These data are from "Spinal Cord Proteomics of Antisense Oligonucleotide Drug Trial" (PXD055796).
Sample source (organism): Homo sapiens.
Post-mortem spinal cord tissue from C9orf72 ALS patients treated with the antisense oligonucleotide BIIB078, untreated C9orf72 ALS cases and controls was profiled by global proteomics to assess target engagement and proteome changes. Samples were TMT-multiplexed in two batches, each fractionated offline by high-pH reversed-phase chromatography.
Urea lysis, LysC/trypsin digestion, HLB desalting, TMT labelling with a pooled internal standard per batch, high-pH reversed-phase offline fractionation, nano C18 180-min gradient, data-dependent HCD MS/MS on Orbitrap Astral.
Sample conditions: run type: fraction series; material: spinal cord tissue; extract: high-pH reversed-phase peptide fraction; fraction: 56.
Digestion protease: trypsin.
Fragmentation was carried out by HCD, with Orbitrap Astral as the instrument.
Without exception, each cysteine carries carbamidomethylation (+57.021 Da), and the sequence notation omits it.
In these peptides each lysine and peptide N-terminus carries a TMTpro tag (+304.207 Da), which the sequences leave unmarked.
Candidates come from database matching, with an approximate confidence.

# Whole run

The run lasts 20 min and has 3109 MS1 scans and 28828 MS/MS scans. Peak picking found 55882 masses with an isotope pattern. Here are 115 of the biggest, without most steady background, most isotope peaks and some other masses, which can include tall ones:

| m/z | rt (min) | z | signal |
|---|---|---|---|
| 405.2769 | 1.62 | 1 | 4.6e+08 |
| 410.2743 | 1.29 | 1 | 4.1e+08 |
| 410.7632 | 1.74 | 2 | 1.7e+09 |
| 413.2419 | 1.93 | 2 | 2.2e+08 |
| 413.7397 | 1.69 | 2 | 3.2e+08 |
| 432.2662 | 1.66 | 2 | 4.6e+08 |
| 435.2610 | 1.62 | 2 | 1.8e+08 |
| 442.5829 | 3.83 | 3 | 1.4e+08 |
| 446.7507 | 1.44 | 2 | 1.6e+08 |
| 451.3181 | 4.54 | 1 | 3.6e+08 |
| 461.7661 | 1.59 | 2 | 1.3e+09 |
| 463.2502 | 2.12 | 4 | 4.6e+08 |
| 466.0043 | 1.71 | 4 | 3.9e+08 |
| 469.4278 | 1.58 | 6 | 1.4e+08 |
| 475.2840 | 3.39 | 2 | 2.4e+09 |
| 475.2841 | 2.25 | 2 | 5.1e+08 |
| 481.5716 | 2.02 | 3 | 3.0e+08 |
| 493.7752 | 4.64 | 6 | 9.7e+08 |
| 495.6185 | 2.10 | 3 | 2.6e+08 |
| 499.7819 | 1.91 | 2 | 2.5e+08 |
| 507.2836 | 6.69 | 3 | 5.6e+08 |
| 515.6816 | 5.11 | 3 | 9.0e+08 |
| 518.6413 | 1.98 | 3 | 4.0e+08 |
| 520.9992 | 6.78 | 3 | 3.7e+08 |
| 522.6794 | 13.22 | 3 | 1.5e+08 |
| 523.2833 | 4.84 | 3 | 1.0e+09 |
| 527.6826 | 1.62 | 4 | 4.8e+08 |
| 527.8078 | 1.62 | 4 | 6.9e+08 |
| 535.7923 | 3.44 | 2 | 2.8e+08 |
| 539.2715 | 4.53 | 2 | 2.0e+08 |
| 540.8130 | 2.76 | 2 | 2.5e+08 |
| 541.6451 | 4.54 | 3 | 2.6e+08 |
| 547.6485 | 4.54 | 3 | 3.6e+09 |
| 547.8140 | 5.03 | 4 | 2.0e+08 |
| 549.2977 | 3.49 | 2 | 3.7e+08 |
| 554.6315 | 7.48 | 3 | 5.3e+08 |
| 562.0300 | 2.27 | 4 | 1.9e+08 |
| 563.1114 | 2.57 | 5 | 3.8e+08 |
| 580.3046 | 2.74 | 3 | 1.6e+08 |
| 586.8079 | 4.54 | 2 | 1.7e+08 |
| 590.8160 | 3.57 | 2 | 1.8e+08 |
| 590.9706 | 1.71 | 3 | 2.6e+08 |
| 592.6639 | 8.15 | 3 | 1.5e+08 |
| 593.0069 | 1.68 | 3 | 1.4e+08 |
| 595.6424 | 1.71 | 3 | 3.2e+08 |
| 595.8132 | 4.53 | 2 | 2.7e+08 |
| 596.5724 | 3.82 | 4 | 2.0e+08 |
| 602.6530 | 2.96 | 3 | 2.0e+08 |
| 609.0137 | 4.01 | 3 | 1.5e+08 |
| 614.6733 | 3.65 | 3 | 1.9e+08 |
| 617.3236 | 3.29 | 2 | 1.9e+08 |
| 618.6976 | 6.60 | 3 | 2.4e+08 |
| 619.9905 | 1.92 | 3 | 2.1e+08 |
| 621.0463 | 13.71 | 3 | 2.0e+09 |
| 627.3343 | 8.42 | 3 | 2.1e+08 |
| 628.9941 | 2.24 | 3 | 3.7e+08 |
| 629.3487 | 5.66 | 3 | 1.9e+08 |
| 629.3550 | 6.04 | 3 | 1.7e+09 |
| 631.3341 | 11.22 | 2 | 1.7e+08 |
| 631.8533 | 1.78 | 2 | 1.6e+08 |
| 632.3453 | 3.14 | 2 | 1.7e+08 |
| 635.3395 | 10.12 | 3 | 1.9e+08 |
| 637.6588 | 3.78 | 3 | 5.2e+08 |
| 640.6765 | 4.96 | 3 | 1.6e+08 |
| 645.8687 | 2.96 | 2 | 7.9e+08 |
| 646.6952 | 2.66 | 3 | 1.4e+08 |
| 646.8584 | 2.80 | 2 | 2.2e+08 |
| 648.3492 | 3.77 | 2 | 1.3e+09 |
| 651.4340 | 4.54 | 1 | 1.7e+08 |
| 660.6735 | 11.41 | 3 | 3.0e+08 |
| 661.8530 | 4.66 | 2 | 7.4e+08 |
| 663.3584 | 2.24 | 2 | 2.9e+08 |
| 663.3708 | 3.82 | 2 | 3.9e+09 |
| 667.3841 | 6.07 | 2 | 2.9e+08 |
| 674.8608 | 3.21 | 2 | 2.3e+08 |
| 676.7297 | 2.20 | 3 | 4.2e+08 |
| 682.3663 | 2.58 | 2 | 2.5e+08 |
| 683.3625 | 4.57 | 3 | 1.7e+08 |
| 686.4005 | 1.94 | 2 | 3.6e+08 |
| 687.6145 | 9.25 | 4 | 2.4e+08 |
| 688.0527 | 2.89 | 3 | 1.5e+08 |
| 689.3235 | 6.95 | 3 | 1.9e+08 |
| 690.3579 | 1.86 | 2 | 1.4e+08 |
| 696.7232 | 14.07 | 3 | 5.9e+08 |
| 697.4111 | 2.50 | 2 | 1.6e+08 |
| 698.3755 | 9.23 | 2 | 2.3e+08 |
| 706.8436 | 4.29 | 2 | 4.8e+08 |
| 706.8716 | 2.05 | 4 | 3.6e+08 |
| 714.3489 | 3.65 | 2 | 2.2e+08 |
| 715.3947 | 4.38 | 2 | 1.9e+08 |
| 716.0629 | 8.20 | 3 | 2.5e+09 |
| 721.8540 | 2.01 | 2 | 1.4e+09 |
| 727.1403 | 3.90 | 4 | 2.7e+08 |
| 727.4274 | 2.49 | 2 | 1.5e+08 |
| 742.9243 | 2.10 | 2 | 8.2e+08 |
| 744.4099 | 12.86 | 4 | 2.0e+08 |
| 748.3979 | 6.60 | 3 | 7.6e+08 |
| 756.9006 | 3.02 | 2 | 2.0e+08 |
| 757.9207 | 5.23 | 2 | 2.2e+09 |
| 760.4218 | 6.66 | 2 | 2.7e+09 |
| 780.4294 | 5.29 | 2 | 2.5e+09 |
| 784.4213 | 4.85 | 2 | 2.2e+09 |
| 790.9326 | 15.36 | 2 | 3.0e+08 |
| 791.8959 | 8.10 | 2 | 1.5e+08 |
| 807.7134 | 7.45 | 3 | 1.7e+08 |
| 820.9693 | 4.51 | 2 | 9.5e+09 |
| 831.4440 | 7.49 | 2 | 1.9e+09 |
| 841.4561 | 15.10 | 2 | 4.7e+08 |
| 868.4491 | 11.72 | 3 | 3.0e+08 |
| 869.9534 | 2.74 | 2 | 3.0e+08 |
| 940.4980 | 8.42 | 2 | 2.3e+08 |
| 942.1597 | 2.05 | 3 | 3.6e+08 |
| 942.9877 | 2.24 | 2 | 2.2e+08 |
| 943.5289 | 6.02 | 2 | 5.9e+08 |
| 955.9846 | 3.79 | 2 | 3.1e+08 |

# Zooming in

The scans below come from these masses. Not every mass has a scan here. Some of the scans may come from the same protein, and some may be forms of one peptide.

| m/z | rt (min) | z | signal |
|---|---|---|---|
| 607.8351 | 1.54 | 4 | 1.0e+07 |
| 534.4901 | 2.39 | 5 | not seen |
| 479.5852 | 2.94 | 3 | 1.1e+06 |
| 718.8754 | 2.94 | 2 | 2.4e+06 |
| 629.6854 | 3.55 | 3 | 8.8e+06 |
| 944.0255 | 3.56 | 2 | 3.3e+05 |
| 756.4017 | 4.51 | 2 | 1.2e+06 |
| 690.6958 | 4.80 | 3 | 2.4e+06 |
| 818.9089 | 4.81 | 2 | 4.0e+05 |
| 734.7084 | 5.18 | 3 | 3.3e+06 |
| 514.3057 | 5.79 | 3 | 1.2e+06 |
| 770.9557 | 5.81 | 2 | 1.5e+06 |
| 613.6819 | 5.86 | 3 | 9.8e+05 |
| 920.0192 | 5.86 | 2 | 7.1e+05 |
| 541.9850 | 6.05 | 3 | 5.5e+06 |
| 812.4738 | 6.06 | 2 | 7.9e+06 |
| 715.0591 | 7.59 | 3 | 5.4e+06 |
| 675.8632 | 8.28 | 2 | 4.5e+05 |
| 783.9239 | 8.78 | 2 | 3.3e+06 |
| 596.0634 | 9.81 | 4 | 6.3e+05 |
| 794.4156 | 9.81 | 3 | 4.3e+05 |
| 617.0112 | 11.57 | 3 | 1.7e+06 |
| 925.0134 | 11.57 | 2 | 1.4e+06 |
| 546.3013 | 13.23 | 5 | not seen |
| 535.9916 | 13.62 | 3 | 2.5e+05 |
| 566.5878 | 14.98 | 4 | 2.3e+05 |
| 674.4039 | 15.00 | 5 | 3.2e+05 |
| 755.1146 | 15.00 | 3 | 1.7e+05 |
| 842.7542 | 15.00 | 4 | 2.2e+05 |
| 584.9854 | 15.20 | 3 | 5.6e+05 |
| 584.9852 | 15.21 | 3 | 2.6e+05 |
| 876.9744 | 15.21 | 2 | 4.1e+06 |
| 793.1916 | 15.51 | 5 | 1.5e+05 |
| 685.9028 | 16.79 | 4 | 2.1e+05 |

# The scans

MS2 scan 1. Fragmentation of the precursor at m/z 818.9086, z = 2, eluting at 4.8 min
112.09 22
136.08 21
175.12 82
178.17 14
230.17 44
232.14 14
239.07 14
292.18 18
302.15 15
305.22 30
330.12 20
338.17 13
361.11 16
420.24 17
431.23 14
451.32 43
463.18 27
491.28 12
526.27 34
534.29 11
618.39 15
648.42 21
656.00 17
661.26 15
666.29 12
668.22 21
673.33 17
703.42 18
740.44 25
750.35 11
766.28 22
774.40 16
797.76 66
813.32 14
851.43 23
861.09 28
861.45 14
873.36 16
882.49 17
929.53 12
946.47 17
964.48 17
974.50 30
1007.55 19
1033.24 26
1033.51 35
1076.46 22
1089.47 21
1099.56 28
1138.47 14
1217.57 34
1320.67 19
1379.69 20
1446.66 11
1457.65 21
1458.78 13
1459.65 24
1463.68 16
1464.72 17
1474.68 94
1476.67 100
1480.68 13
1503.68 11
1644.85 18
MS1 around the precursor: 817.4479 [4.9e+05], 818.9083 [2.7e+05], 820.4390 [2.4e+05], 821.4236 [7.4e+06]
Candidates:
1. DNESTISFYTR	0.99
Source protein: Mitogen-activated protein kinase kinase kinase 6 (MAP3K6, O95382)
Fragment annotation:
- imm R-NH3, 112.09
- imm Y, 136.08
- y1, 175.12
- b1, 420.24
- b2, 534.29
- y5, 673.33
- b4, 750.35
- b6-H2O, 946.47
- b6, 964.48
- y8, 974.50
- b7-H2O, 1033.51
- y10, 1217.57

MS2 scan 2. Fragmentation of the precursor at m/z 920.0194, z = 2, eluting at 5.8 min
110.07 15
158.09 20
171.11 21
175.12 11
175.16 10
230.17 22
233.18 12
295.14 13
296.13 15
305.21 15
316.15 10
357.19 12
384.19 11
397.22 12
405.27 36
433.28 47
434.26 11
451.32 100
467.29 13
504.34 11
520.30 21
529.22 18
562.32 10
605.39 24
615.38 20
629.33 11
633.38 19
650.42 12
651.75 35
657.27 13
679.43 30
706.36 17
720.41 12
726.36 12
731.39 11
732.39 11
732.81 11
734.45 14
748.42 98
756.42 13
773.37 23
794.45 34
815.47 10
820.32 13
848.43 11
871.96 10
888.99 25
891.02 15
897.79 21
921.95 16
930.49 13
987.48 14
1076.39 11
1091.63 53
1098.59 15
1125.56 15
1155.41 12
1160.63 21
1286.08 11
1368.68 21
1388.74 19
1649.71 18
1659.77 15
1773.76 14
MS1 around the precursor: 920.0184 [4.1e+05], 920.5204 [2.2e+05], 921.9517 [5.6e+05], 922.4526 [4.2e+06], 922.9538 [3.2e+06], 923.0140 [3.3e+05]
Candidates:
1. QSLDPTVDEVK	0.99
Source protein: Regulatory-associated protein of mTOR (RPTOR, Q8N122)
Fragment annotation:
- whole tag, 305.21
- internal SLD, 316.15
- a1, 405.27
- b1, 433.28
- y1, 451.32
- b2, 520.30
- a3, 605.39
- b3-H2O, 615.38
- b3, 633.38
- y3, 679.43
- b4-NH3, 731.39
- b4, 748.42
- y4, 794.45
- y7, 1091.63
- b8, 1160.63
- b10, 1388.74

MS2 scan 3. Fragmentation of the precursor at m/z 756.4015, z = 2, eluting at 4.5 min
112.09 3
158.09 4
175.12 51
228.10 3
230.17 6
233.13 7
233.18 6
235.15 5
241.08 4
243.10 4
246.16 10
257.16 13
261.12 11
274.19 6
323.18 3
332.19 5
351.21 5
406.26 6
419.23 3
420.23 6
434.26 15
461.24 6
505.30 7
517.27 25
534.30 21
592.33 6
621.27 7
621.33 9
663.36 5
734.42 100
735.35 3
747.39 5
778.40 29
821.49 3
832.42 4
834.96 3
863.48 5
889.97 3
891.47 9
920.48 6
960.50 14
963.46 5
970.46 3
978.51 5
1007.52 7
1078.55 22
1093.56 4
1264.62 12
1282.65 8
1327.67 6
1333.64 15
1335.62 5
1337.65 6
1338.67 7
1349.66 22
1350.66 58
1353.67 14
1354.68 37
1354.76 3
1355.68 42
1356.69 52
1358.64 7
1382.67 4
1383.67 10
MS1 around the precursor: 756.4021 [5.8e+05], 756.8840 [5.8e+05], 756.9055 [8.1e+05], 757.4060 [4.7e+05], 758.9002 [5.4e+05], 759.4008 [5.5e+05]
Candidates:
1. EASADLSPYVR	0.99
Source protein: AP-3 complex subunit beta-1 (AP3B1, O00203)
Fragment annotation:
- imm R-NH3, 112.09
- y1-NH3, 158.09
- y1, 175.12
- internal PY-CO, 233.13
- y2-NH3, 257.16
- internal PY, 261.12
- y2, 274.19
- a1, 406.26
- y3-NH3, 420.23
- b1, 434.26
- internal LSPY, 461.24
- b2, 505.30
- y4-NH3, 517.27
- y4, 534.30
- b3, 592.33
- y5, 621.33
- b4, 663.36
- y6, 734.42
- prec-H2O++, 747.39
- b5, 778.40
- y7-NH3, 832.42
- a6, 863.48
- b6, 891.47
- y8, 920.48
- b7-H2O, 960.50
- b7, 978.51
- y9, 1007.52
- y10, 1078.55

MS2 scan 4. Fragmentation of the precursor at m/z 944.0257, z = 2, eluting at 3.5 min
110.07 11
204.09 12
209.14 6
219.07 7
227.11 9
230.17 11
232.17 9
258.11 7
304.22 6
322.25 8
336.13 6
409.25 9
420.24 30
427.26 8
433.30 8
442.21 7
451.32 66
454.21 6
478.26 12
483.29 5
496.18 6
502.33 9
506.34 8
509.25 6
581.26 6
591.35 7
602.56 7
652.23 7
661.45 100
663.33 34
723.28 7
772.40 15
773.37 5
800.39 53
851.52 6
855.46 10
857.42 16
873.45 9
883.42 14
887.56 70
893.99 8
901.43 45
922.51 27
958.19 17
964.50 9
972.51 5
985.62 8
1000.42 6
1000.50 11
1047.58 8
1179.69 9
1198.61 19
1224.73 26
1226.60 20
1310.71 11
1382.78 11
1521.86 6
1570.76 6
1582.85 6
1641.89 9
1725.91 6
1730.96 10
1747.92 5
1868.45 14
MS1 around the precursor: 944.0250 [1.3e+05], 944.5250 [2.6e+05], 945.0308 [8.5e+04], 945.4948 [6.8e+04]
Candidates:
1. DQDHTVPEPLK	0.99
Source protein: Microtubule-associated protein 6 (MAP6, Q96JE9)
Fragment annotation:
- imm H, 110.07
- b1, 420.24
- b5-H2O++, 442.21
- y1, 451.32
- y3, 661.45
- b3, 663.33
- a4, 772.40
- b4, 800.39
- b5-H2O, 883.42
- y5, 887.56
- b5, 901.43
- a6, 972.51
- b6, 1000.50
- a8, 1198.61
- y8, 1224.73
- b8, 1226.60

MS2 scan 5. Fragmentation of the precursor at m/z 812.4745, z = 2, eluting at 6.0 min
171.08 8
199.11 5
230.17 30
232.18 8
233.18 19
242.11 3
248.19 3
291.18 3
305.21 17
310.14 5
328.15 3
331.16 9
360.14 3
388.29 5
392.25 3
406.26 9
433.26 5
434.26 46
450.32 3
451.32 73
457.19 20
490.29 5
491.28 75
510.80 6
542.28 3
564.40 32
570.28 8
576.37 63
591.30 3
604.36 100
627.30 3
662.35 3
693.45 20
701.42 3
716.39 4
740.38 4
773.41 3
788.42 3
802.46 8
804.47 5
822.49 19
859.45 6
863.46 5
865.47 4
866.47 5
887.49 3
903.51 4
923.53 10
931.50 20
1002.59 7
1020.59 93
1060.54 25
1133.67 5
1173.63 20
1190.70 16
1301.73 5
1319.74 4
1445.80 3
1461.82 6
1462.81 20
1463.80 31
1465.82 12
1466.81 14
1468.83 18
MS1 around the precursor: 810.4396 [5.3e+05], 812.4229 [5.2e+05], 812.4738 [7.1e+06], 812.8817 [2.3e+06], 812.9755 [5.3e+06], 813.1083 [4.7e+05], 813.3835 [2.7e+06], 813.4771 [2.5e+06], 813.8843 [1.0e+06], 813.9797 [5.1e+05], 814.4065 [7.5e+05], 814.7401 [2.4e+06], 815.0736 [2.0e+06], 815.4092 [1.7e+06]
Candidates:
1. EGLPTEEIK	0.99
Source protein: Utrophin (UTRN, P46939)
Fragment annotation:
- internal PT, 199.11
- whole tag, 305.21
- internal PTE-H2O, 310.14
- internal PTE, 328.15
- internal TEE, 360.14
- a1, 406.26
- b1, 434.26
- y1, 451.32
- internal PTEE, 457.19
- b2, 491.28
- y6++, 510.80
- y2, 564.40
- internal PTEEI, 570.28
- a3, 576.37
- b3, 604.36
- y3, 693.45
- b4, 701.42
- b5, 802.46
- y4-H2O, 804.47
- y4, 822.49
- a6, 903.51
- y5, 923.53
- b6, 931.50
- y6-H2O, 1002.59
- y6, 1020.59
- b7, 1060.54
- y7, 1133.67
- b8, 1173.63
- y8, 1190.70

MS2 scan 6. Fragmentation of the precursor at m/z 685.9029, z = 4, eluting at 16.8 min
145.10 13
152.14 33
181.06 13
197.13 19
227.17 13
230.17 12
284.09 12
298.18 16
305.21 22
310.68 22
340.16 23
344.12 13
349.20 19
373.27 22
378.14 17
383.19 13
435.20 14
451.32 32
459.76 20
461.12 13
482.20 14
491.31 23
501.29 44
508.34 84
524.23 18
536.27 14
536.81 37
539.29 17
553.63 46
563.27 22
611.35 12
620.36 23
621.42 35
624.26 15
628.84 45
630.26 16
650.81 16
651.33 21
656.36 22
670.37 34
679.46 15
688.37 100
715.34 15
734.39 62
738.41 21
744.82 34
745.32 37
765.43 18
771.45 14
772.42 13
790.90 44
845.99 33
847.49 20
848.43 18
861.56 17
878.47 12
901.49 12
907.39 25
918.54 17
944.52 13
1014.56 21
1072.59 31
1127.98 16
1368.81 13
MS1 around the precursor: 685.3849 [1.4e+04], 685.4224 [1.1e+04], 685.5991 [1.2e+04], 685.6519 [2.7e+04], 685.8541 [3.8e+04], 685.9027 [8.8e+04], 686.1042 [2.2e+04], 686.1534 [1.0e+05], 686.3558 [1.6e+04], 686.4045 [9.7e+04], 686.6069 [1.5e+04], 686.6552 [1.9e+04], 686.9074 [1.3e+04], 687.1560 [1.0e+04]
Candidates:
1. SVENLATATTTLTSLAQLLGK	0.90
Source protein: GPI-anchor transamidase component PIGS (PIGS, Q96S52)
Fragment annotation:
- whole tag, 305.21
- y1, 451.32
- b2, 491.31
- y2, 508.34
- b3, 620.36
- y3, 621.42
- b4, 734.39
- b5, 847.49
- b6-NH3, 901.49
- b8-H2O, 1072.59

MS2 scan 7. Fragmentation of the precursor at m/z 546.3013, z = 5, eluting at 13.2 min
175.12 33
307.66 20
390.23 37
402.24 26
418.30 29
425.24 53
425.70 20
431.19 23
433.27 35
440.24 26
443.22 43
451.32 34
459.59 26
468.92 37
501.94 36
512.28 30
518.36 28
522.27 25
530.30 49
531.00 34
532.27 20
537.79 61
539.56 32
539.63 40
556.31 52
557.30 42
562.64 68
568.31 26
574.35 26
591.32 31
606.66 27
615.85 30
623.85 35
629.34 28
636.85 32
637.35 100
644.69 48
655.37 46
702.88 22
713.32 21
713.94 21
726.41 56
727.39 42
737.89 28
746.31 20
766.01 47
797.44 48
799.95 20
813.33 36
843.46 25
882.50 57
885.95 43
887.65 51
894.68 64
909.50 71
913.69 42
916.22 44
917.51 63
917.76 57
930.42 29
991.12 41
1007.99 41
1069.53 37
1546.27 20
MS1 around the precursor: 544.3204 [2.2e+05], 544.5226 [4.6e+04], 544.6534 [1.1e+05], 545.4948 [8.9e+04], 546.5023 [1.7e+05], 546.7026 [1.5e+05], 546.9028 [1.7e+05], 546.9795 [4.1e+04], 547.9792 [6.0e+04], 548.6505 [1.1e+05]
Candidates:
1. QINHPELHMVLSNLAAVLMHR	0.99
Source protein: Tetratricopeptide repeat protein 19, mitochondrial (TTC19, Q6DKK2)
Fragment annotation:
- y1, 175.12
- b4-H2O++, 390.23
- b8+++, 425.24
- b1, 433.27
- y3, 443.22
- b9+++, 468.92
- b10+++, 501.94
- b6++, 512.28
- a2, 518.36
- b11+++, 539.63
- y4, 556.31
- b13+++, 606.66
- b8++, 637.35
- y5, 655.37
- b9++, 702.88
- y6, 726.41
- b4, 797.44
- b11-H2O++, 799.95
- b12-H2O++, 843.46
- b13++, 909.50
- y16++, 917.51

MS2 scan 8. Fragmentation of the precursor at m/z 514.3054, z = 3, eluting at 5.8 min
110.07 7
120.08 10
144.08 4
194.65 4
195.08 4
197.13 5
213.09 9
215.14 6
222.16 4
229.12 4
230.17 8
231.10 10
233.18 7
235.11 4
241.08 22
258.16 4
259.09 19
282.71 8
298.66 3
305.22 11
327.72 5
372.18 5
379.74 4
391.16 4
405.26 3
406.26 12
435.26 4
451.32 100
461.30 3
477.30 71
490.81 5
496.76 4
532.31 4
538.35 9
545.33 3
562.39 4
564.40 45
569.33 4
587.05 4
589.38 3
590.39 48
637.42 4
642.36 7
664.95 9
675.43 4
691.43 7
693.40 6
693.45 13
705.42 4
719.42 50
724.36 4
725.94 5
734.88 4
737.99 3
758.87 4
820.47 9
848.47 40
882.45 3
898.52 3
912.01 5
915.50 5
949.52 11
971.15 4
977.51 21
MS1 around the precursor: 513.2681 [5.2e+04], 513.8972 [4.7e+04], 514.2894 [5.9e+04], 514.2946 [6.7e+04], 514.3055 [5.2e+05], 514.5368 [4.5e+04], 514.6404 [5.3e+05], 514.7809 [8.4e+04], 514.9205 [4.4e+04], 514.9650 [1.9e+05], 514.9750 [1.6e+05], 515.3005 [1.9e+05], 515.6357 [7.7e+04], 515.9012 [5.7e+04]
Candidates:
1. TALEEEIK	0.99
Source protein: Ras GTPase-activating-like protein IQGAP2 (IQGAP2, Q13576)
Fragment annotation:
- internal EE-CO, 231.10
- internal EE-H2O, 241.08
- internal EE, 259.09
- y2++, 282.71
- whole tag, 305.22
- b1, 406.26
- y1, 451.32
- b2, 477.30
- a3, 562.39
- y2, 564.40
- b3, 590.39
- y3-H2O, 675.43
- a4, 691.43
- y3, 693.45
- b4, 719.42
- b5, 848.47
- a6, 949.52
- b6, 977.51

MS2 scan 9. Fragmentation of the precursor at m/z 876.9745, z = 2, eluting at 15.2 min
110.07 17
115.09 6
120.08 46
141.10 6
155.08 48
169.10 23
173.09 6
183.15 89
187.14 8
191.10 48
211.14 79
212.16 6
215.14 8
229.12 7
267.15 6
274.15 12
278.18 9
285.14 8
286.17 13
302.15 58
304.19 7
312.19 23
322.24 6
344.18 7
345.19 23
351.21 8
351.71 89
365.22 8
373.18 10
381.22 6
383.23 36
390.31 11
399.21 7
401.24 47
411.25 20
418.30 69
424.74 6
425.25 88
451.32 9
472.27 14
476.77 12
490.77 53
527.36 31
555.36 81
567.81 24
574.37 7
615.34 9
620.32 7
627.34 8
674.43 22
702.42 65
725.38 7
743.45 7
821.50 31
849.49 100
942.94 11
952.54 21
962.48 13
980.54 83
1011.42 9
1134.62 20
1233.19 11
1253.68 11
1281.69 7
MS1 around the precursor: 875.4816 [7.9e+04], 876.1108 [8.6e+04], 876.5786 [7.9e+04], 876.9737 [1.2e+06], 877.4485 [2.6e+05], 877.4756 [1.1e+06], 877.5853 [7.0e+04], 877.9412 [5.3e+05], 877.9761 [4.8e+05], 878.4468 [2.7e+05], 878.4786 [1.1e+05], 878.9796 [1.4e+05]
Candidates:
1. LHFFMPGFAPLTA	0.99
Source protein: Tubulin beta-3 chain (TUBB3, Q13509) (or a close relative)
Fragment annotation:
- imm H, 110.07
- imm F, 120.08
- internal AP-CO, 141.10
- internal PG, 155.08
- internal AP, 169.10
- y2-H2O, 173.09
- internal PL-CO, 183.15
- internal LT-CO, 187.14
- y2, 191.10
- internal PL, 211.14
- internal LT, 215.14
- y3-H2O, 286.17
- internal PGF, 302.15
- y3, 304.19
- internal PLT, 312.19
- internal PGFA, 373.18
- y4-H2O, 383.23
- a1, 390.31
- y4, 401.24
- b1, 418.30
- y5, 472.27
- a2, 527.36
- b2, 555.36
- b7++, 567.81
- a3, 674.43
- b3, 702.42
- b10++, 725.38
- a4, 821.50
- b4, 849.49
- a5, 952.54
- b5, 980.54
- b7, 1134.62
- a8, 1253.68
- b8, 1281.69

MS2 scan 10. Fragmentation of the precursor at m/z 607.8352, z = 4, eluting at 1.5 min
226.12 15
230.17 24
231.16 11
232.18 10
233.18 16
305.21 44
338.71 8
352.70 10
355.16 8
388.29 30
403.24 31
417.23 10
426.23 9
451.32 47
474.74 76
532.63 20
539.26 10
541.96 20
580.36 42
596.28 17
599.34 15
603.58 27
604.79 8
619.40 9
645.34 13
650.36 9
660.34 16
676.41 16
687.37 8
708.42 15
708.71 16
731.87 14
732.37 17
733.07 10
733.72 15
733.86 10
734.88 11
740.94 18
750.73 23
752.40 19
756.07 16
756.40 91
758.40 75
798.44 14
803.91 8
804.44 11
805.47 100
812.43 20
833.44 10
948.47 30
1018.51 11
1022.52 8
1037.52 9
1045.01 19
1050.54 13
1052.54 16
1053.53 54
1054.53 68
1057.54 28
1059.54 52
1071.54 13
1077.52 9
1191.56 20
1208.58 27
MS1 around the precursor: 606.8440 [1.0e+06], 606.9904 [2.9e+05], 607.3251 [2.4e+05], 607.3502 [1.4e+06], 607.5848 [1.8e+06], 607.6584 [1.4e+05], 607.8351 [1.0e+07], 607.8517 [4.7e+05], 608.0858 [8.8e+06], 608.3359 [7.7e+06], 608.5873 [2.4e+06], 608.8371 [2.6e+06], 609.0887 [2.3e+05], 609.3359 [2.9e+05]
Candidates:
1. RNEEDENKPQEK	0.99
Source protein: Uncharacterized protein KIAA0513 (KIAA0513, O60268)
Fragment annotation:
- internal PQ, 226.12
- b1++, 231.16
- whole tag, 305.21
- b3++, 352.70
- internal PQE, 355.16
- y4++, 403.24
- b4++, 417.23
- y1, 451.32
- b5++, 474.74
- y8+++, 532.63
- b6++, 539.26
- b8+++, 541.96
- y2, 580.36
- b7++, 596.28
- prec-NH3++++, 603.58
- y5++, 619.40
- y6++, 676.41
- b3-NH3, 687.37
- y3, 708.42
- y7++, 740.94
- y8++, 798.44
- b8-NH3++, 803.91
- y4, 805.47
- b8++, 812.43
- b4, 833.44
- b5, 948.47
- b6, 1077.52
- b7, 1191.56

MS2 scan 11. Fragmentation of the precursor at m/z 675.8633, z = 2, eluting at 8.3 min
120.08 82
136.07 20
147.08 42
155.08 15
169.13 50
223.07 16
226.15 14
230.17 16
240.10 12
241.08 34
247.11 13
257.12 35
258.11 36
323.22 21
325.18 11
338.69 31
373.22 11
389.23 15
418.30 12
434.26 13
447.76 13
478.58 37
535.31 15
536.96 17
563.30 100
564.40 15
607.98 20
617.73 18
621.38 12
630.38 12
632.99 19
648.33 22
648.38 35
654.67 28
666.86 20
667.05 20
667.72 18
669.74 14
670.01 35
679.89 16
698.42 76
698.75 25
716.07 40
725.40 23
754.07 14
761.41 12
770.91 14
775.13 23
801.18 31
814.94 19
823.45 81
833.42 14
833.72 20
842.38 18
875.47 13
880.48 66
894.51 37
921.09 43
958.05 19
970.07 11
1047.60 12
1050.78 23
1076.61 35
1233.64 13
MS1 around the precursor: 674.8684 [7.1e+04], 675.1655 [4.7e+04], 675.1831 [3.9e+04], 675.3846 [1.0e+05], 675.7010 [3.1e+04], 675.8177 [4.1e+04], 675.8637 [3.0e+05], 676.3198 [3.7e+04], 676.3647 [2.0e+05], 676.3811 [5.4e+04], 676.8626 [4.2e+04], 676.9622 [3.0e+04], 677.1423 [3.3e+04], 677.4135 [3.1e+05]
Candidates:
1. EEIFGPVQQ	0.99
Source protein: Aldehyde dehydrogenase 1A1 (ALDH1A1, P00352)
Fragment annotation:
- imm F, 120.08
- y1, 147.08
- y2-H2O, 257.12
- y2-NH3, 258.11
- b1, 434.26
- a2, 535.31
- b2, 563.30
- a3, 648.38
- prec-H2O++, 666.86
- b4, 823.45
- b5, 880.48
- b7, 1076.61

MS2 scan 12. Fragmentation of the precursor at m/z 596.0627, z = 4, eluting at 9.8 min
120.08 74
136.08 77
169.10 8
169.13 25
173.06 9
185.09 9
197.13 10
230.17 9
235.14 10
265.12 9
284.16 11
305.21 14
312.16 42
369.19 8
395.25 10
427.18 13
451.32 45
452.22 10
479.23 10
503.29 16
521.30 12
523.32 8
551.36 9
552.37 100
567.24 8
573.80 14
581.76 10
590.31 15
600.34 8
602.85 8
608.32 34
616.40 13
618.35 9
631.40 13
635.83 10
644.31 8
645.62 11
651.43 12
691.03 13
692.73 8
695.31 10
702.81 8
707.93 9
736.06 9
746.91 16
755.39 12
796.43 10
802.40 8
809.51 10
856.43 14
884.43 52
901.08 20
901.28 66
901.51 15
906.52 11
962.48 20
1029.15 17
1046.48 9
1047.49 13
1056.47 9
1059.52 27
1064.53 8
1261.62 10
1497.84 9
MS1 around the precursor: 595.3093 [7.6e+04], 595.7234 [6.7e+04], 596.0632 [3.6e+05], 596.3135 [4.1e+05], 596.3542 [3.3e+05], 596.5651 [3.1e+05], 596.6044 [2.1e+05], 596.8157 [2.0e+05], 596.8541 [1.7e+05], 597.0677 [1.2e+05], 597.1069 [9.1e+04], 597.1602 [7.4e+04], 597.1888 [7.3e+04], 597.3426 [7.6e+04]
Candidates:
1. TDSFEYVDPVDGTVTK	0.99
Source protein: Phosphoglucomutase-like protein 5 (PGM5, Q15124)
Fragment annotation:
- imm F, 120.08
- imm Y, 136.08
- internal PV-CO, 169.13
- internal DG, 173.06
- internal PV, 197.13
- whole tag, 305.21
- internal VDP, 312.16
- y1, 451.32
- y7-H2O++, 503.29
- b2, 521.30
- y2, 552.37
- b3-H2O, 590.31
- b3, 608.32
- y9++, 618.35
- y3, 651.43
- b4, 755.39
- y5, 809.51
- a5, 856.43
- b5, 884.43
- y6-H2O, 906.52
- b6, 1047.49
- b8, 1261.62
- y11, 1497.84

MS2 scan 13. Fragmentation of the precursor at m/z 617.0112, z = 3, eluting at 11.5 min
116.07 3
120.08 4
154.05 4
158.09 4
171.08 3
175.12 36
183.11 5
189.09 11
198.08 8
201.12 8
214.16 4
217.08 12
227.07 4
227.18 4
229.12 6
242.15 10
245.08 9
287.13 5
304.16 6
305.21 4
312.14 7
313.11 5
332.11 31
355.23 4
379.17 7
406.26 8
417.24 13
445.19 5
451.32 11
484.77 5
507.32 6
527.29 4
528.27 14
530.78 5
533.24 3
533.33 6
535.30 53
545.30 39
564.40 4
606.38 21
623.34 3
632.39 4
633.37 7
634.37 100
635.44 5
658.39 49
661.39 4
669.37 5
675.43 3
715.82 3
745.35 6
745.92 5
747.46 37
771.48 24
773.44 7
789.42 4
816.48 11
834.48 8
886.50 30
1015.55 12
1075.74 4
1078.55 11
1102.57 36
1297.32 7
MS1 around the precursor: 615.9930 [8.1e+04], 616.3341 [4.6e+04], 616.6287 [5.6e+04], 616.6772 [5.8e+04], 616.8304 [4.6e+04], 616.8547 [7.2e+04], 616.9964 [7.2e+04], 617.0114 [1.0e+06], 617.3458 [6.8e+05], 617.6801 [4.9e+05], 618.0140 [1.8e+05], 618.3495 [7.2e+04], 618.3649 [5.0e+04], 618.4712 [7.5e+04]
Candidates:
1. TEVLSEDLLQIER	0.99
Source protein: Rho GTPase-activating protein 17 (ARHGAP17, Q68EM7)
Fragment annotation:
- y1-NH3, 158.09
- y1, 175.12
- internal LS-H2O, 183.11
- internal SE-CO, 189.09
- internal LS, 201.12
- internal LQ-CO, 214.16
- internal SE, 217.08
- internal ED-H2O, 227.07
- internal LL, 227.18
- internal EV, 229.12
- internal LQ, 242.15
- internal ED, 245.08
- y2-NH3, 287.13
- y2, 304.16
- whole tag, 305.21
- internal SED, 332.11
- internal LLQ, 355.23
- b1, 406.26
- y3, 417.24
- internal LSED, 445.19
- y4-H2O, 527.29
- y4-NH3, 528.27
- b2, 535.30
- y4, 545.30
- a3, 606.38
- b3, 634.37
- y5, 658.39
- b4, 747.46
- y6, 771.48
- b5-H2O, 816.48
- b5, 834.48
- y7, 886.50
- y8, 1015.55
- b7, 1078.55
- y9, 1102.57

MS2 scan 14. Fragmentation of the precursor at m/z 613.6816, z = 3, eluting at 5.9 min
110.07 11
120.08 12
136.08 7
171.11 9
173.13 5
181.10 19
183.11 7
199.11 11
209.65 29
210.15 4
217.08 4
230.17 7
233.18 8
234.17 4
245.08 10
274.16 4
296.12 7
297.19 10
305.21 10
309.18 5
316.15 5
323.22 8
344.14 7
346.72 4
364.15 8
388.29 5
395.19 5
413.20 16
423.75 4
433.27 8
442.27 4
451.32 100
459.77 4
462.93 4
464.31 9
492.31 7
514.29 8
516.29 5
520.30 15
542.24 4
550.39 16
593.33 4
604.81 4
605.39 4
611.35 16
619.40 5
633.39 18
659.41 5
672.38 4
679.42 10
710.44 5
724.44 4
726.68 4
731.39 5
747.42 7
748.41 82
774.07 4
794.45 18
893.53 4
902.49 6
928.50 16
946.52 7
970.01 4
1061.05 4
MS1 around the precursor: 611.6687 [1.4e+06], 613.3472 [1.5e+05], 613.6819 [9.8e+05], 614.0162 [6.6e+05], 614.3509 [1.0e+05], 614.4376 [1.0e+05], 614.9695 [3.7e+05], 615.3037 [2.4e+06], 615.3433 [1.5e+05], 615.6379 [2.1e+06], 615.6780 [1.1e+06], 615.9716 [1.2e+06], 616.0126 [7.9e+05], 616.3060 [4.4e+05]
Same neutral mass as scan 2, in a different charge state and at about the same time. Recurring here: that scan's b1, b2, b3, b4, y1, y3 and y4.
Candidates:
1. QSLDPTVDEVK	0.99
Source protein: Regulatory-associated protein of mTOR (RPTOR, Q8N122)
Fragment annotation:
- internal PT-CO, 171.11
- internal PT-H2O, 181.10
- internal PT, 199.11
- internal DE-CO, 217.08
- internal DE, 245.08
- whole tag, 305.21
- internal SLD, 316.15
- internal VDE, 344.14
- internal SLDP, 413.20
- b1, 433.27
- y1, 451.32
- a2, 492.31
- b2, 520.30
- internal PTVDE, 542.24
- y2, 550.39
- a3, 605.39
- b3, 633.39
- y3, 679.42
- b4-NH3, 731.39
- b4, 748.41
- y4, 794.45
- y5, 893.53
- b6-H2O, 928.50
- b6, 946.52

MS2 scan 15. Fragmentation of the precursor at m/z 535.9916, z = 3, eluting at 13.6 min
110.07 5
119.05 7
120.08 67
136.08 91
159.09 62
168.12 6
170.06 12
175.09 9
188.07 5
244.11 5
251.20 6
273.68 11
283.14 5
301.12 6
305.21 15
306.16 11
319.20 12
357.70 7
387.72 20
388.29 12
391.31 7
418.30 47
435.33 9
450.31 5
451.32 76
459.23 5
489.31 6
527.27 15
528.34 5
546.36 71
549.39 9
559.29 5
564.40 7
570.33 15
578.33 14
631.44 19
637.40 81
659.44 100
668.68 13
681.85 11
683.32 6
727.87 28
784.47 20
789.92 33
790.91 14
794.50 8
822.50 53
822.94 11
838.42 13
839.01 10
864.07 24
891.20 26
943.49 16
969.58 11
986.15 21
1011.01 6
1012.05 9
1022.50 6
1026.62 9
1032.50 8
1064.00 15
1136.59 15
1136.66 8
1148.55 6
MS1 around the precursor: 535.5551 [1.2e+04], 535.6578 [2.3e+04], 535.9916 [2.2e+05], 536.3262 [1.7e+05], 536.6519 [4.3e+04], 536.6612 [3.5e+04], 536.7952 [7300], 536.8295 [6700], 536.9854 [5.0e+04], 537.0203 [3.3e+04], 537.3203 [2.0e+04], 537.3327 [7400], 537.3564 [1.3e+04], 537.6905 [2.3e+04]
Candidates:
1. LQLYFWK	0.99
Source protein: Vam6/Vps39-like protein (VPS39, Q96JC1)
Fragment annotation:
- imm F, 120.08
- imm Y, 136.08
- imm W, 159.09
- whole tag, 305.21
- y2++, 319.20
- b1, 418.30
- y1, 451.32
- b2-H2O, 528.34
- b2, 546.36
- a3, 631.44
- y2, 637.40
- b3, 659.44
- y3, 784.47
- a4, 794.50
- b4, 822.50
- b5, 969.58

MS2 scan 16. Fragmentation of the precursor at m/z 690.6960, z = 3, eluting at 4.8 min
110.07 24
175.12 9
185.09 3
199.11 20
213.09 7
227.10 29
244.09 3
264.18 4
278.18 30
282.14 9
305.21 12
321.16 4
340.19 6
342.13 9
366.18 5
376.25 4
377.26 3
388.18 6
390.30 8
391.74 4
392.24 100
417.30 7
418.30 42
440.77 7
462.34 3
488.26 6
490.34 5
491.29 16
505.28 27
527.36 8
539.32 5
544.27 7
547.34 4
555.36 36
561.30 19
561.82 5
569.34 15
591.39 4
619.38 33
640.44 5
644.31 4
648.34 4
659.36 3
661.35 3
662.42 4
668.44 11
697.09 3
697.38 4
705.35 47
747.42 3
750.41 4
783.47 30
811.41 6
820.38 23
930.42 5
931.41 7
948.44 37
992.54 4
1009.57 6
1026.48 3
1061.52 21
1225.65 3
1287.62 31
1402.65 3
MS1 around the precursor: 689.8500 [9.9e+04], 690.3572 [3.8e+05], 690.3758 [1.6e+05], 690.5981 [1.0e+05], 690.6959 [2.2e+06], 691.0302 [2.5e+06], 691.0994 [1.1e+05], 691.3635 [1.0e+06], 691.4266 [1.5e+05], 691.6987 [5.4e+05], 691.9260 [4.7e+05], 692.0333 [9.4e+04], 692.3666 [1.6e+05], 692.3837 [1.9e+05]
Candidates:
1. IHIDPEIQDGSPTTSR	0.99
Source protein: PDZ and LIM domain protein 4 (PDLIM4, P50479)
Fragment annotation:
- imm H, 110.07
- y1, 175.12
- internal SP, 185.09
- internal PT, 199.11
- internal DP, 213.09
- internal PE, 227.10
- internal QD, 244.09
- b2++, 278.18
- whole tag, 305.21
- internal PEI, 340.19
- internal DPE, 342.13
- internal HID, 366.18
- a1, 390.30
- b4++, 392.24
- b1, 418.30
- b5++, 440.77
- b6++, 505.28
- a2, 527.36
- y5-NH3, 544.27
- b2, 555.36
- y5, 561.30
- b7++, 561.82
- a3, 640.44
- y12++, 644.31
- y6, 648.34
- b3, 668.44
- y7, 705.35
- b4, 783.47
- y8, 820.38
- y9-H2O, 930.42
- y9-NH3, 931.41
- y9, 948.44
- b6, 1009.57
- y10, 1061.52
- y12, 1287.62
- y13, 1402.65

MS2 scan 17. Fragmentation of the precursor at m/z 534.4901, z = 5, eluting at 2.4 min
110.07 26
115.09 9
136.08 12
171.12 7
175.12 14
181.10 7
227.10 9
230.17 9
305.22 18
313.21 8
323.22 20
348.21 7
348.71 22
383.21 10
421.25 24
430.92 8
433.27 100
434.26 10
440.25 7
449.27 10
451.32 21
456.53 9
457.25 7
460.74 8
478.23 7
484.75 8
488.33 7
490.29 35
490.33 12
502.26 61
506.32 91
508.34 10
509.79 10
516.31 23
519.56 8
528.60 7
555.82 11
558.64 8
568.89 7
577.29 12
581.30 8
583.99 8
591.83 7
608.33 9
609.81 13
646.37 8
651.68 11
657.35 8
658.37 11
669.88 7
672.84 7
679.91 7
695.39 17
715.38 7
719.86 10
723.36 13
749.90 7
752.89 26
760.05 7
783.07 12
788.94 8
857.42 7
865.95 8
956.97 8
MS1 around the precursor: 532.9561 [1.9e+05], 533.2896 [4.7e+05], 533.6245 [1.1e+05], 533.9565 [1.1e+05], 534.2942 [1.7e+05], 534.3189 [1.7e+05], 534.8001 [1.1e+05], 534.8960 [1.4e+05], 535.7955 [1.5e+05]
Candidates:
1. EKEDAHADPEIQPM[Oxidation]K isolated at M+2	0.80
2. EKEDAHADPEIQP[Oxidation]MK isolated at M+2	0.15
Positional isomers that this scan does not fully resolve.
Source protein: Neuronal cell adhesion molecule (NRCAM, Q92823)
Fragment annotation for the leading candidate:
- imm H, 110.07
- whole tag, 305.22
- y3++, 348.21
- y3++ 13C, 348.71
- b1, 434.26
- b6+++, 440.25
- y1, 451.32
- b8+++, 502.26
- b4++, 555.82
- b7++, 695.39
- b8++, 752.89
- b10-NH3++, 857.42
- b10++, 865.95

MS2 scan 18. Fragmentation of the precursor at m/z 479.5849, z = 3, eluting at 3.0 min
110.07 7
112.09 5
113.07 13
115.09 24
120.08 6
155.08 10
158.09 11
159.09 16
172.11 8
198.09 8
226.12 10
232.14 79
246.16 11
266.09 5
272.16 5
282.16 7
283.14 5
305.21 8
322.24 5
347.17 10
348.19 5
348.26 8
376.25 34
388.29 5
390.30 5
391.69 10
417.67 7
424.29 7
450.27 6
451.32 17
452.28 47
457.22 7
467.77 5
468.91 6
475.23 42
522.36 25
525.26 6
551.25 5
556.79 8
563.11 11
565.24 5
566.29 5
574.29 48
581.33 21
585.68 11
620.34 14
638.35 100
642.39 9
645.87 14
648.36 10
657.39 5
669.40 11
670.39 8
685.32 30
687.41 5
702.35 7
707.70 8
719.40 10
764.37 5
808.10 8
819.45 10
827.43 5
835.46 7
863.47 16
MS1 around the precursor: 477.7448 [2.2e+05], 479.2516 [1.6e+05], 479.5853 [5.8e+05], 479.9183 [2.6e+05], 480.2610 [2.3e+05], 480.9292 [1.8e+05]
Candidates:
1. FEGPQVQDGR	0.99
Source protein: Galactosylgalactosylxylosylprotein 3-beta-glucuronosyltransferase 3 (B3GAT3, O94766)
Fragment annotation:
- imm R-NH3, 112.09
- imm F, 120.08
- internal GP, 155.08
- y1-NH3, 158.09
- internal PQ, 226.12
- y2, 232.14
- internal GPQ, 283.14
- whole tag, 305.21
- y3, 347.17
- y7-NH3++, 391.69
- a1, 424.29
- b1, 452.28
- y4-H2O, 457.22
- y4, 475.23
- y5, 574.29
- b2, 581.33
- b3-H2O, 620.34
- b3, 638.35
- y6-NH3, 685.32
- y6, 702.35

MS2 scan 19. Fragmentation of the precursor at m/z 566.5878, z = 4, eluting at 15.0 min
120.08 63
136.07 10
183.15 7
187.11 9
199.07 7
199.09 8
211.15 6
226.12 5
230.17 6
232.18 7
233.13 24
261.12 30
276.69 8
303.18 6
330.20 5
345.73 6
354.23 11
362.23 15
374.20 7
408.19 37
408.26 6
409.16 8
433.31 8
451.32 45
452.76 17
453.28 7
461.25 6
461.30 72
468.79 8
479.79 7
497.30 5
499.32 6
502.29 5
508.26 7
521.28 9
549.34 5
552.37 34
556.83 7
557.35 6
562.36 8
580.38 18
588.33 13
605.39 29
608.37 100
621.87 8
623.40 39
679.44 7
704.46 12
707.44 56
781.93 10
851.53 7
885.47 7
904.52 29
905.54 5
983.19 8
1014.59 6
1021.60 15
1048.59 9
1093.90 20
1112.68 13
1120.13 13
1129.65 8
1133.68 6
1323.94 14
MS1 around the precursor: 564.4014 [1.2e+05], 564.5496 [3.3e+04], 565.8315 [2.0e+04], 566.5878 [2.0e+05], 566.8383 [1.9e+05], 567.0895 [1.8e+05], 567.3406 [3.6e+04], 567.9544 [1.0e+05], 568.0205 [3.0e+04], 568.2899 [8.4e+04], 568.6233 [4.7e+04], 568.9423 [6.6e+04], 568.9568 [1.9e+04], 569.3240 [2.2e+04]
Candidates:
1. GVFVQSVLPYFVATK	0.99
Source protein: Very-long-chain 3-oxoacyl-CoA reductase (HSD17B12, Q53GQ0)
Fragment annotation:
- imm F, 120.08
- imm Y, 136.07
- internal SV, 187.11
- internal PY-CO, 233.13
- internal PY, 261.12
- y2++, 276.69
- b1, 362.23
- internal LPY, 374.20
- internal PYF, 408.19
- a2, 433.31
- y1, 451.32
- b2, 461.30
- internal LPYF, 521.28
- y2, 552.37
- a3, 580.38
- y3-H2O, 605.39
- b3, 608.37
- y8++, 621.87
- y3, 623.40
- y4-H2O, 704.46
- b4, 707.44
- y5-H2O, 851.53
- b6-H2O, 904.52
- y6-H2O, 1014.59
- b7, 1021.60
- y7, 1129.65

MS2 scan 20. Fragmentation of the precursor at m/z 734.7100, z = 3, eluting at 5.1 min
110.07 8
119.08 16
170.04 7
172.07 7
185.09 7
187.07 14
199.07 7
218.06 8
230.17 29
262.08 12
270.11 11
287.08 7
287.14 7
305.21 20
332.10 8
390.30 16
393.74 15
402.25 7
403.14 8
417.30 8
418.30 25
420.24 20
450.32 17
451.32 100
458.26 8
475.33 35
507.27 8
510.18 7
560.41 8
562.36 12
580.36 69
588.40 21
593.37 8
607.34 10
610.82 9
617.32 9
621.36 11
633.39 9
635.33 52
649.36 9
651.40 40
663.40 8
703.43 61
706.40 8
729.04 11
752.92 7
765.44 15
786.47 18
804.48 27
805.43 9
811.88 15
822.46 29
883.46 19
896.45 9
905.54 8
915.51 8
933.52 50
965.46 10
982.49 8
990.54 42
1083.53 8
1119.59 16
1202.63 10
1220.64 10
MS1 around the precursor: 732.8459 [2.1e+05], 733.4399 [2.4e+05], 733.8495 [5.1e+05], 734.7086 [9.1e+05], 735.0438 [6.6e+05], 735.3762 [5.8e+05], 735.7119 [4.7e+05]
Candidates:
1. IGLDTEGETCGNAEK	0.99
Source protein: Uroporphyrinogen-III synthase (Mgu, P10746)
Fragment annotation:
- internal GN, 172.07
- internal EG, 187.07
- internal CG, 218.06
- internal TC, 262.08
- whole tag, 305.21
- internal CGN, 332.10
- a1, 390.30
- internal CGNA, 403.14
- b1, 418.30
- y1, 451.32
- b2, 475.33
- a3, 560.41
- y2-H2O, 562.36
- y2, 580.36
- b3, 588.40
- y3-H2O, 633.39
- y3, 651.40
- b4, 703.43
- prec-NH3+++, 729.04
- y4, 765.44
- b5-H2O, 786.47
- b5, 804.48
- y5-NH3, 805.43
- y5, 822.46
- b6-H2O, 915.51
- b6, 933.52
- y6-NH3, 965.46
- y6, 982.49
- b7, 990.54
- y7, 1083.53
- b8, 1119.59
- b9-H2O, 1202.63
- b9, 1220.64

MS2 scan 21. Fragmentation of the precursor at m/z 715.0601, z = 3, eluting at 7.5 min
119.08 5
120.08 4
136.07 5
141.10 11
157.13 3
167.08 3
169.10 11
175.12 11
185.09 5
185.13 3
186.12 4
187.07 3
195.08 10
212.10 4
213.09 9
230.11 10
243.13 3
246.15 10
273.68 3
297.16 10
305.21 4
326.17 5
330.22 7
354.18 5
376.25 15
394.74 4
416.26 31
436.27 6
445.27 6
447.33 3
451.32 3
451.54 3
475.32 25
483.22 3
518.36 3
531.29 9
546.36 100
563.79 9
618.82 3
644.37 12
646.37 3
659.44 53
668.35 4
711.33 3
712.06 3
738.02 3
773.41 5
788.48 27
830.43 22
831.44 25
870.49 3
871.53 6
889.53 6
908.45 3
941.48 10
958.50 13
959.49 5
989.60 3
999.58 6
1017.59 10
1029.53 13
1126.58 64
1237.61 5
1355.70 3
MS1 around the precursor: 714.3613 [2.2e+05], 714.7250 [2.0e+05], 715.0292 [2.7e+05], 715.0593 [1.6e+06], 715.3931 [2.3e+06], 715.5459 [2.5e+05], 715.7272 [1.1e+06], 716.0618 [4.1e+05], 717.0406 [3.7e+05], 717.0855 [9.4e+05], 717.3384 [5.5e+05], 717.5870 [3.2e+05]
Candidates:
1. AVAIETQPAQGELDAVAR	0.99
Source protein: Microtubule-associated protein 6 (MAP6, Q96JE9)
Fragment annotation:
- internal PA-CO, 141.10
- internal AI-CO, 157.13
- internal PA, 169.10
- y1, 175.12
- internal AI, 185.13
- internal GE, 187.07
- internal TQ-H2O, 212.10
- internal TQ, 230.11
- internal IE, 243.13
- y2, 246.15
- internal QPA, 297.16
- whole tag, 305.21
- internal PAQG, 354.18
- b1, 376.25
- y4, 416.26
- a2, 447.33
- b2, 475.32
- internal PAQGE, 483.22
- a3, 518.36
- y5, 531.29
- b3, 546.36
- y11++, 563.79
- y12-H2O++, 618.82
- y6, 644.37
- b4, 659.44
- y7, 773.41
- b5, 788.48
- y8, 830.43
- b6-H2O, 871.53
- b6, 889.53
- a7, 989.60
- b7-H2O, 999.58
- b7, 1017.59
- y10, 1029.53
- y11, 1126.58
- y12-NH3, 1237.61
- y13, 1355.70

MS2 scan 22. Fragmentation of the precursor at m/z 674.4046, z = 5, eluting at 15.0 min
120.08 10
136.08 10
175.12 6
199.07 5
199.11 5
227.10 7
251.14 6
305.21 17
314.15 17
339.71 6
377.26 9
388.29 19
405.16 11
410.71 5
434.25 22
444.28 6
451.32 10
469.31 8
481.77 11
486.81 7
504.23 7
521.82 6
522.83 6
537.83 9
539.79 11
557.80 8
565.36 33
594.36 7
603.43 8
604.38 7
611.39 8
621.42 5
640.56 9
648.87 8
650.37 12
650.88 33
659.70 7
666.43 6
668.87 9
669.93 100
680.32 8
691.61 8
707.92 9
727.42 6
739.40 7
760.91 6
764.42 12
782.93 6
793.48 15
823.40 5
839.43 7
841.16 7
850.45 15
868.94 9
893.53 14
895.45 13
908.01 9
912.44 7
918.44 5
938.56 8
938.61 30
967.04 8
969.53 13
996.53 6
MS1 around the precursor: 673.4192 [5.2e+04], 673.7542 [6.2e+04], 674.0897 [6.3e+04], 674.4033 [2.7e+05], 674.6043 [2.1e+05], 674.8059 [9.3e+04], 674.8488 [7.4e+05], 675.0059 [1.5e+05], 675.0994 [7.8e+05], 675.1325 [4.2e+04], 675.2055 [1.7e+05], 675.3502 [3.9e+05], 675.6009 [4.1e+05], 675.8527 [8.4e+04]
Candidates:
1. FLEVIKPFCVILPEIQKPER	0.90
Source protein: Protein transport protein Sec61 subunit alpha isoform 1 (SEC61A1, P61619)
Fragment annotation:
- imm F, 120.08
- y1, 175.12
- whole tag, 305.21
- internal PFC, 405.16
- y8+++, 434.25
- internal PFCV, 504.23
- y6++, 537.83
- b2, 565.36
- y8++, 650.88
- b6++, 669.93
- b4, 793.48
- y13++, 967.04

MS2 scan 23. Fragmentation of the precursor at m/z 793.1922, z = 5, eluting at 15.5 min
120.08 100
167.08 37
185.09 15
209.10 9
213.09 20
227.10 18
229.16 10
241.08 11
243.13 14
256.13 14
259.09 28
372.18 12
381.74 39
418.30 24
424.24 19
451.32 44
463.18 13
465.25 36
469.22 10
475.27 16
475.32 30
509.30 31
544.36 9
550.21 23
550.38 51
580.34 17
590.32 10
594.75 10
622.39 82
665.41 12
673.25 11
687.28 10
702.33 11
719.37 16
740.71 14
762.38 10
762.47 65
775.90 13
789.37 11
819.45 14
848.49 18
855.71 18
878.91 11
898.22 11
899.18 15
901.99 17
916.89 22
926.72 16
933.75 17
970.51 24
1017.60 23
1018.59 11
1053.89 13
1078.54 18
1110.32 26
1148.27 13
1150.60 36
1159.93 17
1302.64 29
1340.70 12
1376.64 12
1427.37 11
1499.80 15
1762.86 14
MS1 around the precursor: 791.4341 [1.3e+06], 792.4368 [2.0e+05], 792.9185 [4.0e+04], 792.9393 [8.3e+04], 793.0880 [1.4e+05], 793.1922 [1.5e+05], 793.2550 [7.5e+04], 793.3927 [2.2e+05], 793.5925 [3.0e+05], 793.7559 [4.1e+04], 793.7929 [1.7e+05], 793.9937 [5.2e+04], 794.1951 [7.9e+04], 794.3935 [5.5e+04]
Candidates:
1. IGFPETTEEELEEIASENSDCIFPSAPDVK	0.90
Source protein: Serine-threonine kinase receptor-associated protein (STRAP, Q9Y3F4)
Fragment annotation:
- imm F, 120.08
- internal PSA, 256.13
- internal EEL, 372.18
- y4++, 381.74
- b1, 418.30
- y1, 451.32
- b2, 475.32
- y7++, 509.30
- y2, 550.38
- b3, 622.39
- y3, 665.41
- internal PETTEE, 687.28
- y4, 762.47
- b5, 848.49
- y7, 1017.60

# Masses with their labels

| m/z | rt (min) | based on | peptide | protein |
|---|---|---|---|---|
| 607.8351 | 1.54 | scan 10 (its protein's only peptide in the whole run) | RNEEDENKPQEK | KIAA0513 (rests on one peptide) |
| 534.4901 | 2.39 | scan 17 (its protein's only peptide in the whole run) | EKEDAHADPEIQPM[Oxidation]K isolated at M+2 (site uncertain) | NRCAM (rests on one peptide) |
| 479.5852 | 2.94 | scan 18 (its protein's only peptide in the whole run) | FEGPQVQDGR | B3GAT3 (rests on one peptide) |
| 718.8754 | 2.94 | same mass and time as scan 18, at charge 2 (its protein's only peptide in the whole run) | FEGPQVQDGR | B3GAT3 (rests on one peptide) |
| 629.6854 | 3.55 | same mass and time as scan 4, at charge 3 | DQDHTVPEPLK | MAP6 |
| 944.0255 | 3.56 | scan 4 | DQDHTVPEPLK | MAP6 |
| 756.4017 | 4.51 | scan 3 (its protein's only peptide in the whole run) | EASADLSPYVR | AP3B1 (rests on one peptide) |
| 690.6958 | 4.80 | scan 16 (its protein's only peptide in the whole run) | IHIDPEIQDGSPTTSR | PDLIM4 (rests on one peptide) |
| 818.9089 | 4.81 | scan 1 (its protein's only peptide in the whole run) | DNESTISFYTR | MAP3K6 (rests on one peptide) |
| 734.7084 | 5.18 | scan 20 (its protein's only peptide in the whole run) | IGLDTEGETCGNAEK | Mgu (rests on one peptide) |
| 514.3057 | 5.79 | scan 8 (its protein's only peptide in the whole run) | TALEEEIK | IQGAP2 (rests on one peptide) |
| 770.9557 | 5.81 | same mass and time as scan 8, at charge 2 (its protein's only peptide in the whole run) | TALEEEIK | IQGAP2 (rests on one peptide) |
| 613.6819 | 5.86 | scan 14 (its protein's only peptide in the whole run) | QSLDPTVDEVK | RPTOR (rests on one peptide) |
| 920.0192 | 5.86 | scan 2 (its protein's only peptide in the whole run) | QSLDPTVDEVK | RPTOR (rests on one peptide) |
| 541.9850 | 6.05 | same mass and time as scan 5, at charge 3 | EGLPTEEIK | UTRN |
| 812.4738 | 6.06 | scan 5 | EGLPTEEIK | UTRN |
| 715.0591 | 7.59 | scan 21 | AVAIETQPAQGELDAVAR | MAP6 |
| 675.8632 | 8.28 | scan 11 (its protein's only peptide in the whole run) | EEIFGPVQQ | ALDH1A1 (rests on one peptide) |
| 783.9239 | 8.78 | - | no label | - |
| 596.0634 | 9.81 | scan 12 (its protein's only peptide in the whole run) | TDSFEYVDPVDGTVTK | PGM5 (rests on one peptide) |
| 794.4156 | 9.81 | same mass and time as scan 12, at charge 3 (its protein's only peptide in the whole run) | TDSFEYVDPVDGTVTK | PGM5 (rests on one peptide) |
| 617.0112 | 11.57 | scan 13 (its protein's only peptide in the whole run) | TEVLSEDLLQIER | ARHGAP17 (rests on one peptide) |
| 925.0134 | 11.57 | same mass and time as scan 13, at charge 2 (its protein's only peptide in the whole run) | TEVLSEDLLQIER | ARHGAP17 (rests on one peptide) |
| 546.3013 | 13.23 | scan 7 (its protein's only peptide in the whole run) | QINHPELHMVLSNLAAVLMHR | TTC19 (rests on one peptide) |
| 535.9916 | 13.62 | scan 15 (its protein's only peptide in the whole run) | LQLYFWK | VPS39 (rests on one peptide) |
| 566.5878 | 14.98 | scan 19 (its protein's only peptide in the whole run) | GVFVQSVLPYFVATK | HSD17B12 (rests on one peptide) |
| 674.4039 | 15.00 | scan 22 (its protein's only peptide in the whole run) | FLEVIKPFCVILPEIQKPER | SEC61A1 (rests on one peptide) |
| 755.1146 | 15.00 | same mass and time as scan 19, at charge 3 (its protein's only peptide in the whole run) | GVFVQSVLPYFVATK | HSD17B12 (rests on one peptide) |
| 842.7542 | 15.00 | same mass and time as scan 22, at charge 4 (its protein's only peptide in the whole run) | FLEVIKPFCVILPEIQKPER | SEC61A1 (rests on one peptide) |
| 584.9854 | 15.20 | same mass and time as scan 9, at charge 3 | LHFFMPGFAPLTA | TUBB3 (or a close relative) |
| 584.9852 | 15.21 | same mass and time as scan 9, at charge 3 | LHFFMPGFAPLTA | TUBB3 (or a close relative) |
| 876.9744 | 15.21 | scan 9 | LHFFMPGFAPLTA | TUBB3 (or a close relative) |
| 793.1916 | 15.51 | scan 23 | IGFPETTEEELEEIASENSDCIFPSAPDVK | STRAP |
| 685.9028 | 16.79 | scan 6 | SVENLATATTTLTSLAQLLGK | PIGS |

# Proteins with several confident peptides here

- Scans 4 and 21: 2 peptides of Microtubule-associated protein 6 (MAP6, Q96JE9). These scans cover residues 64-81 and 506-516 of its 813 residues.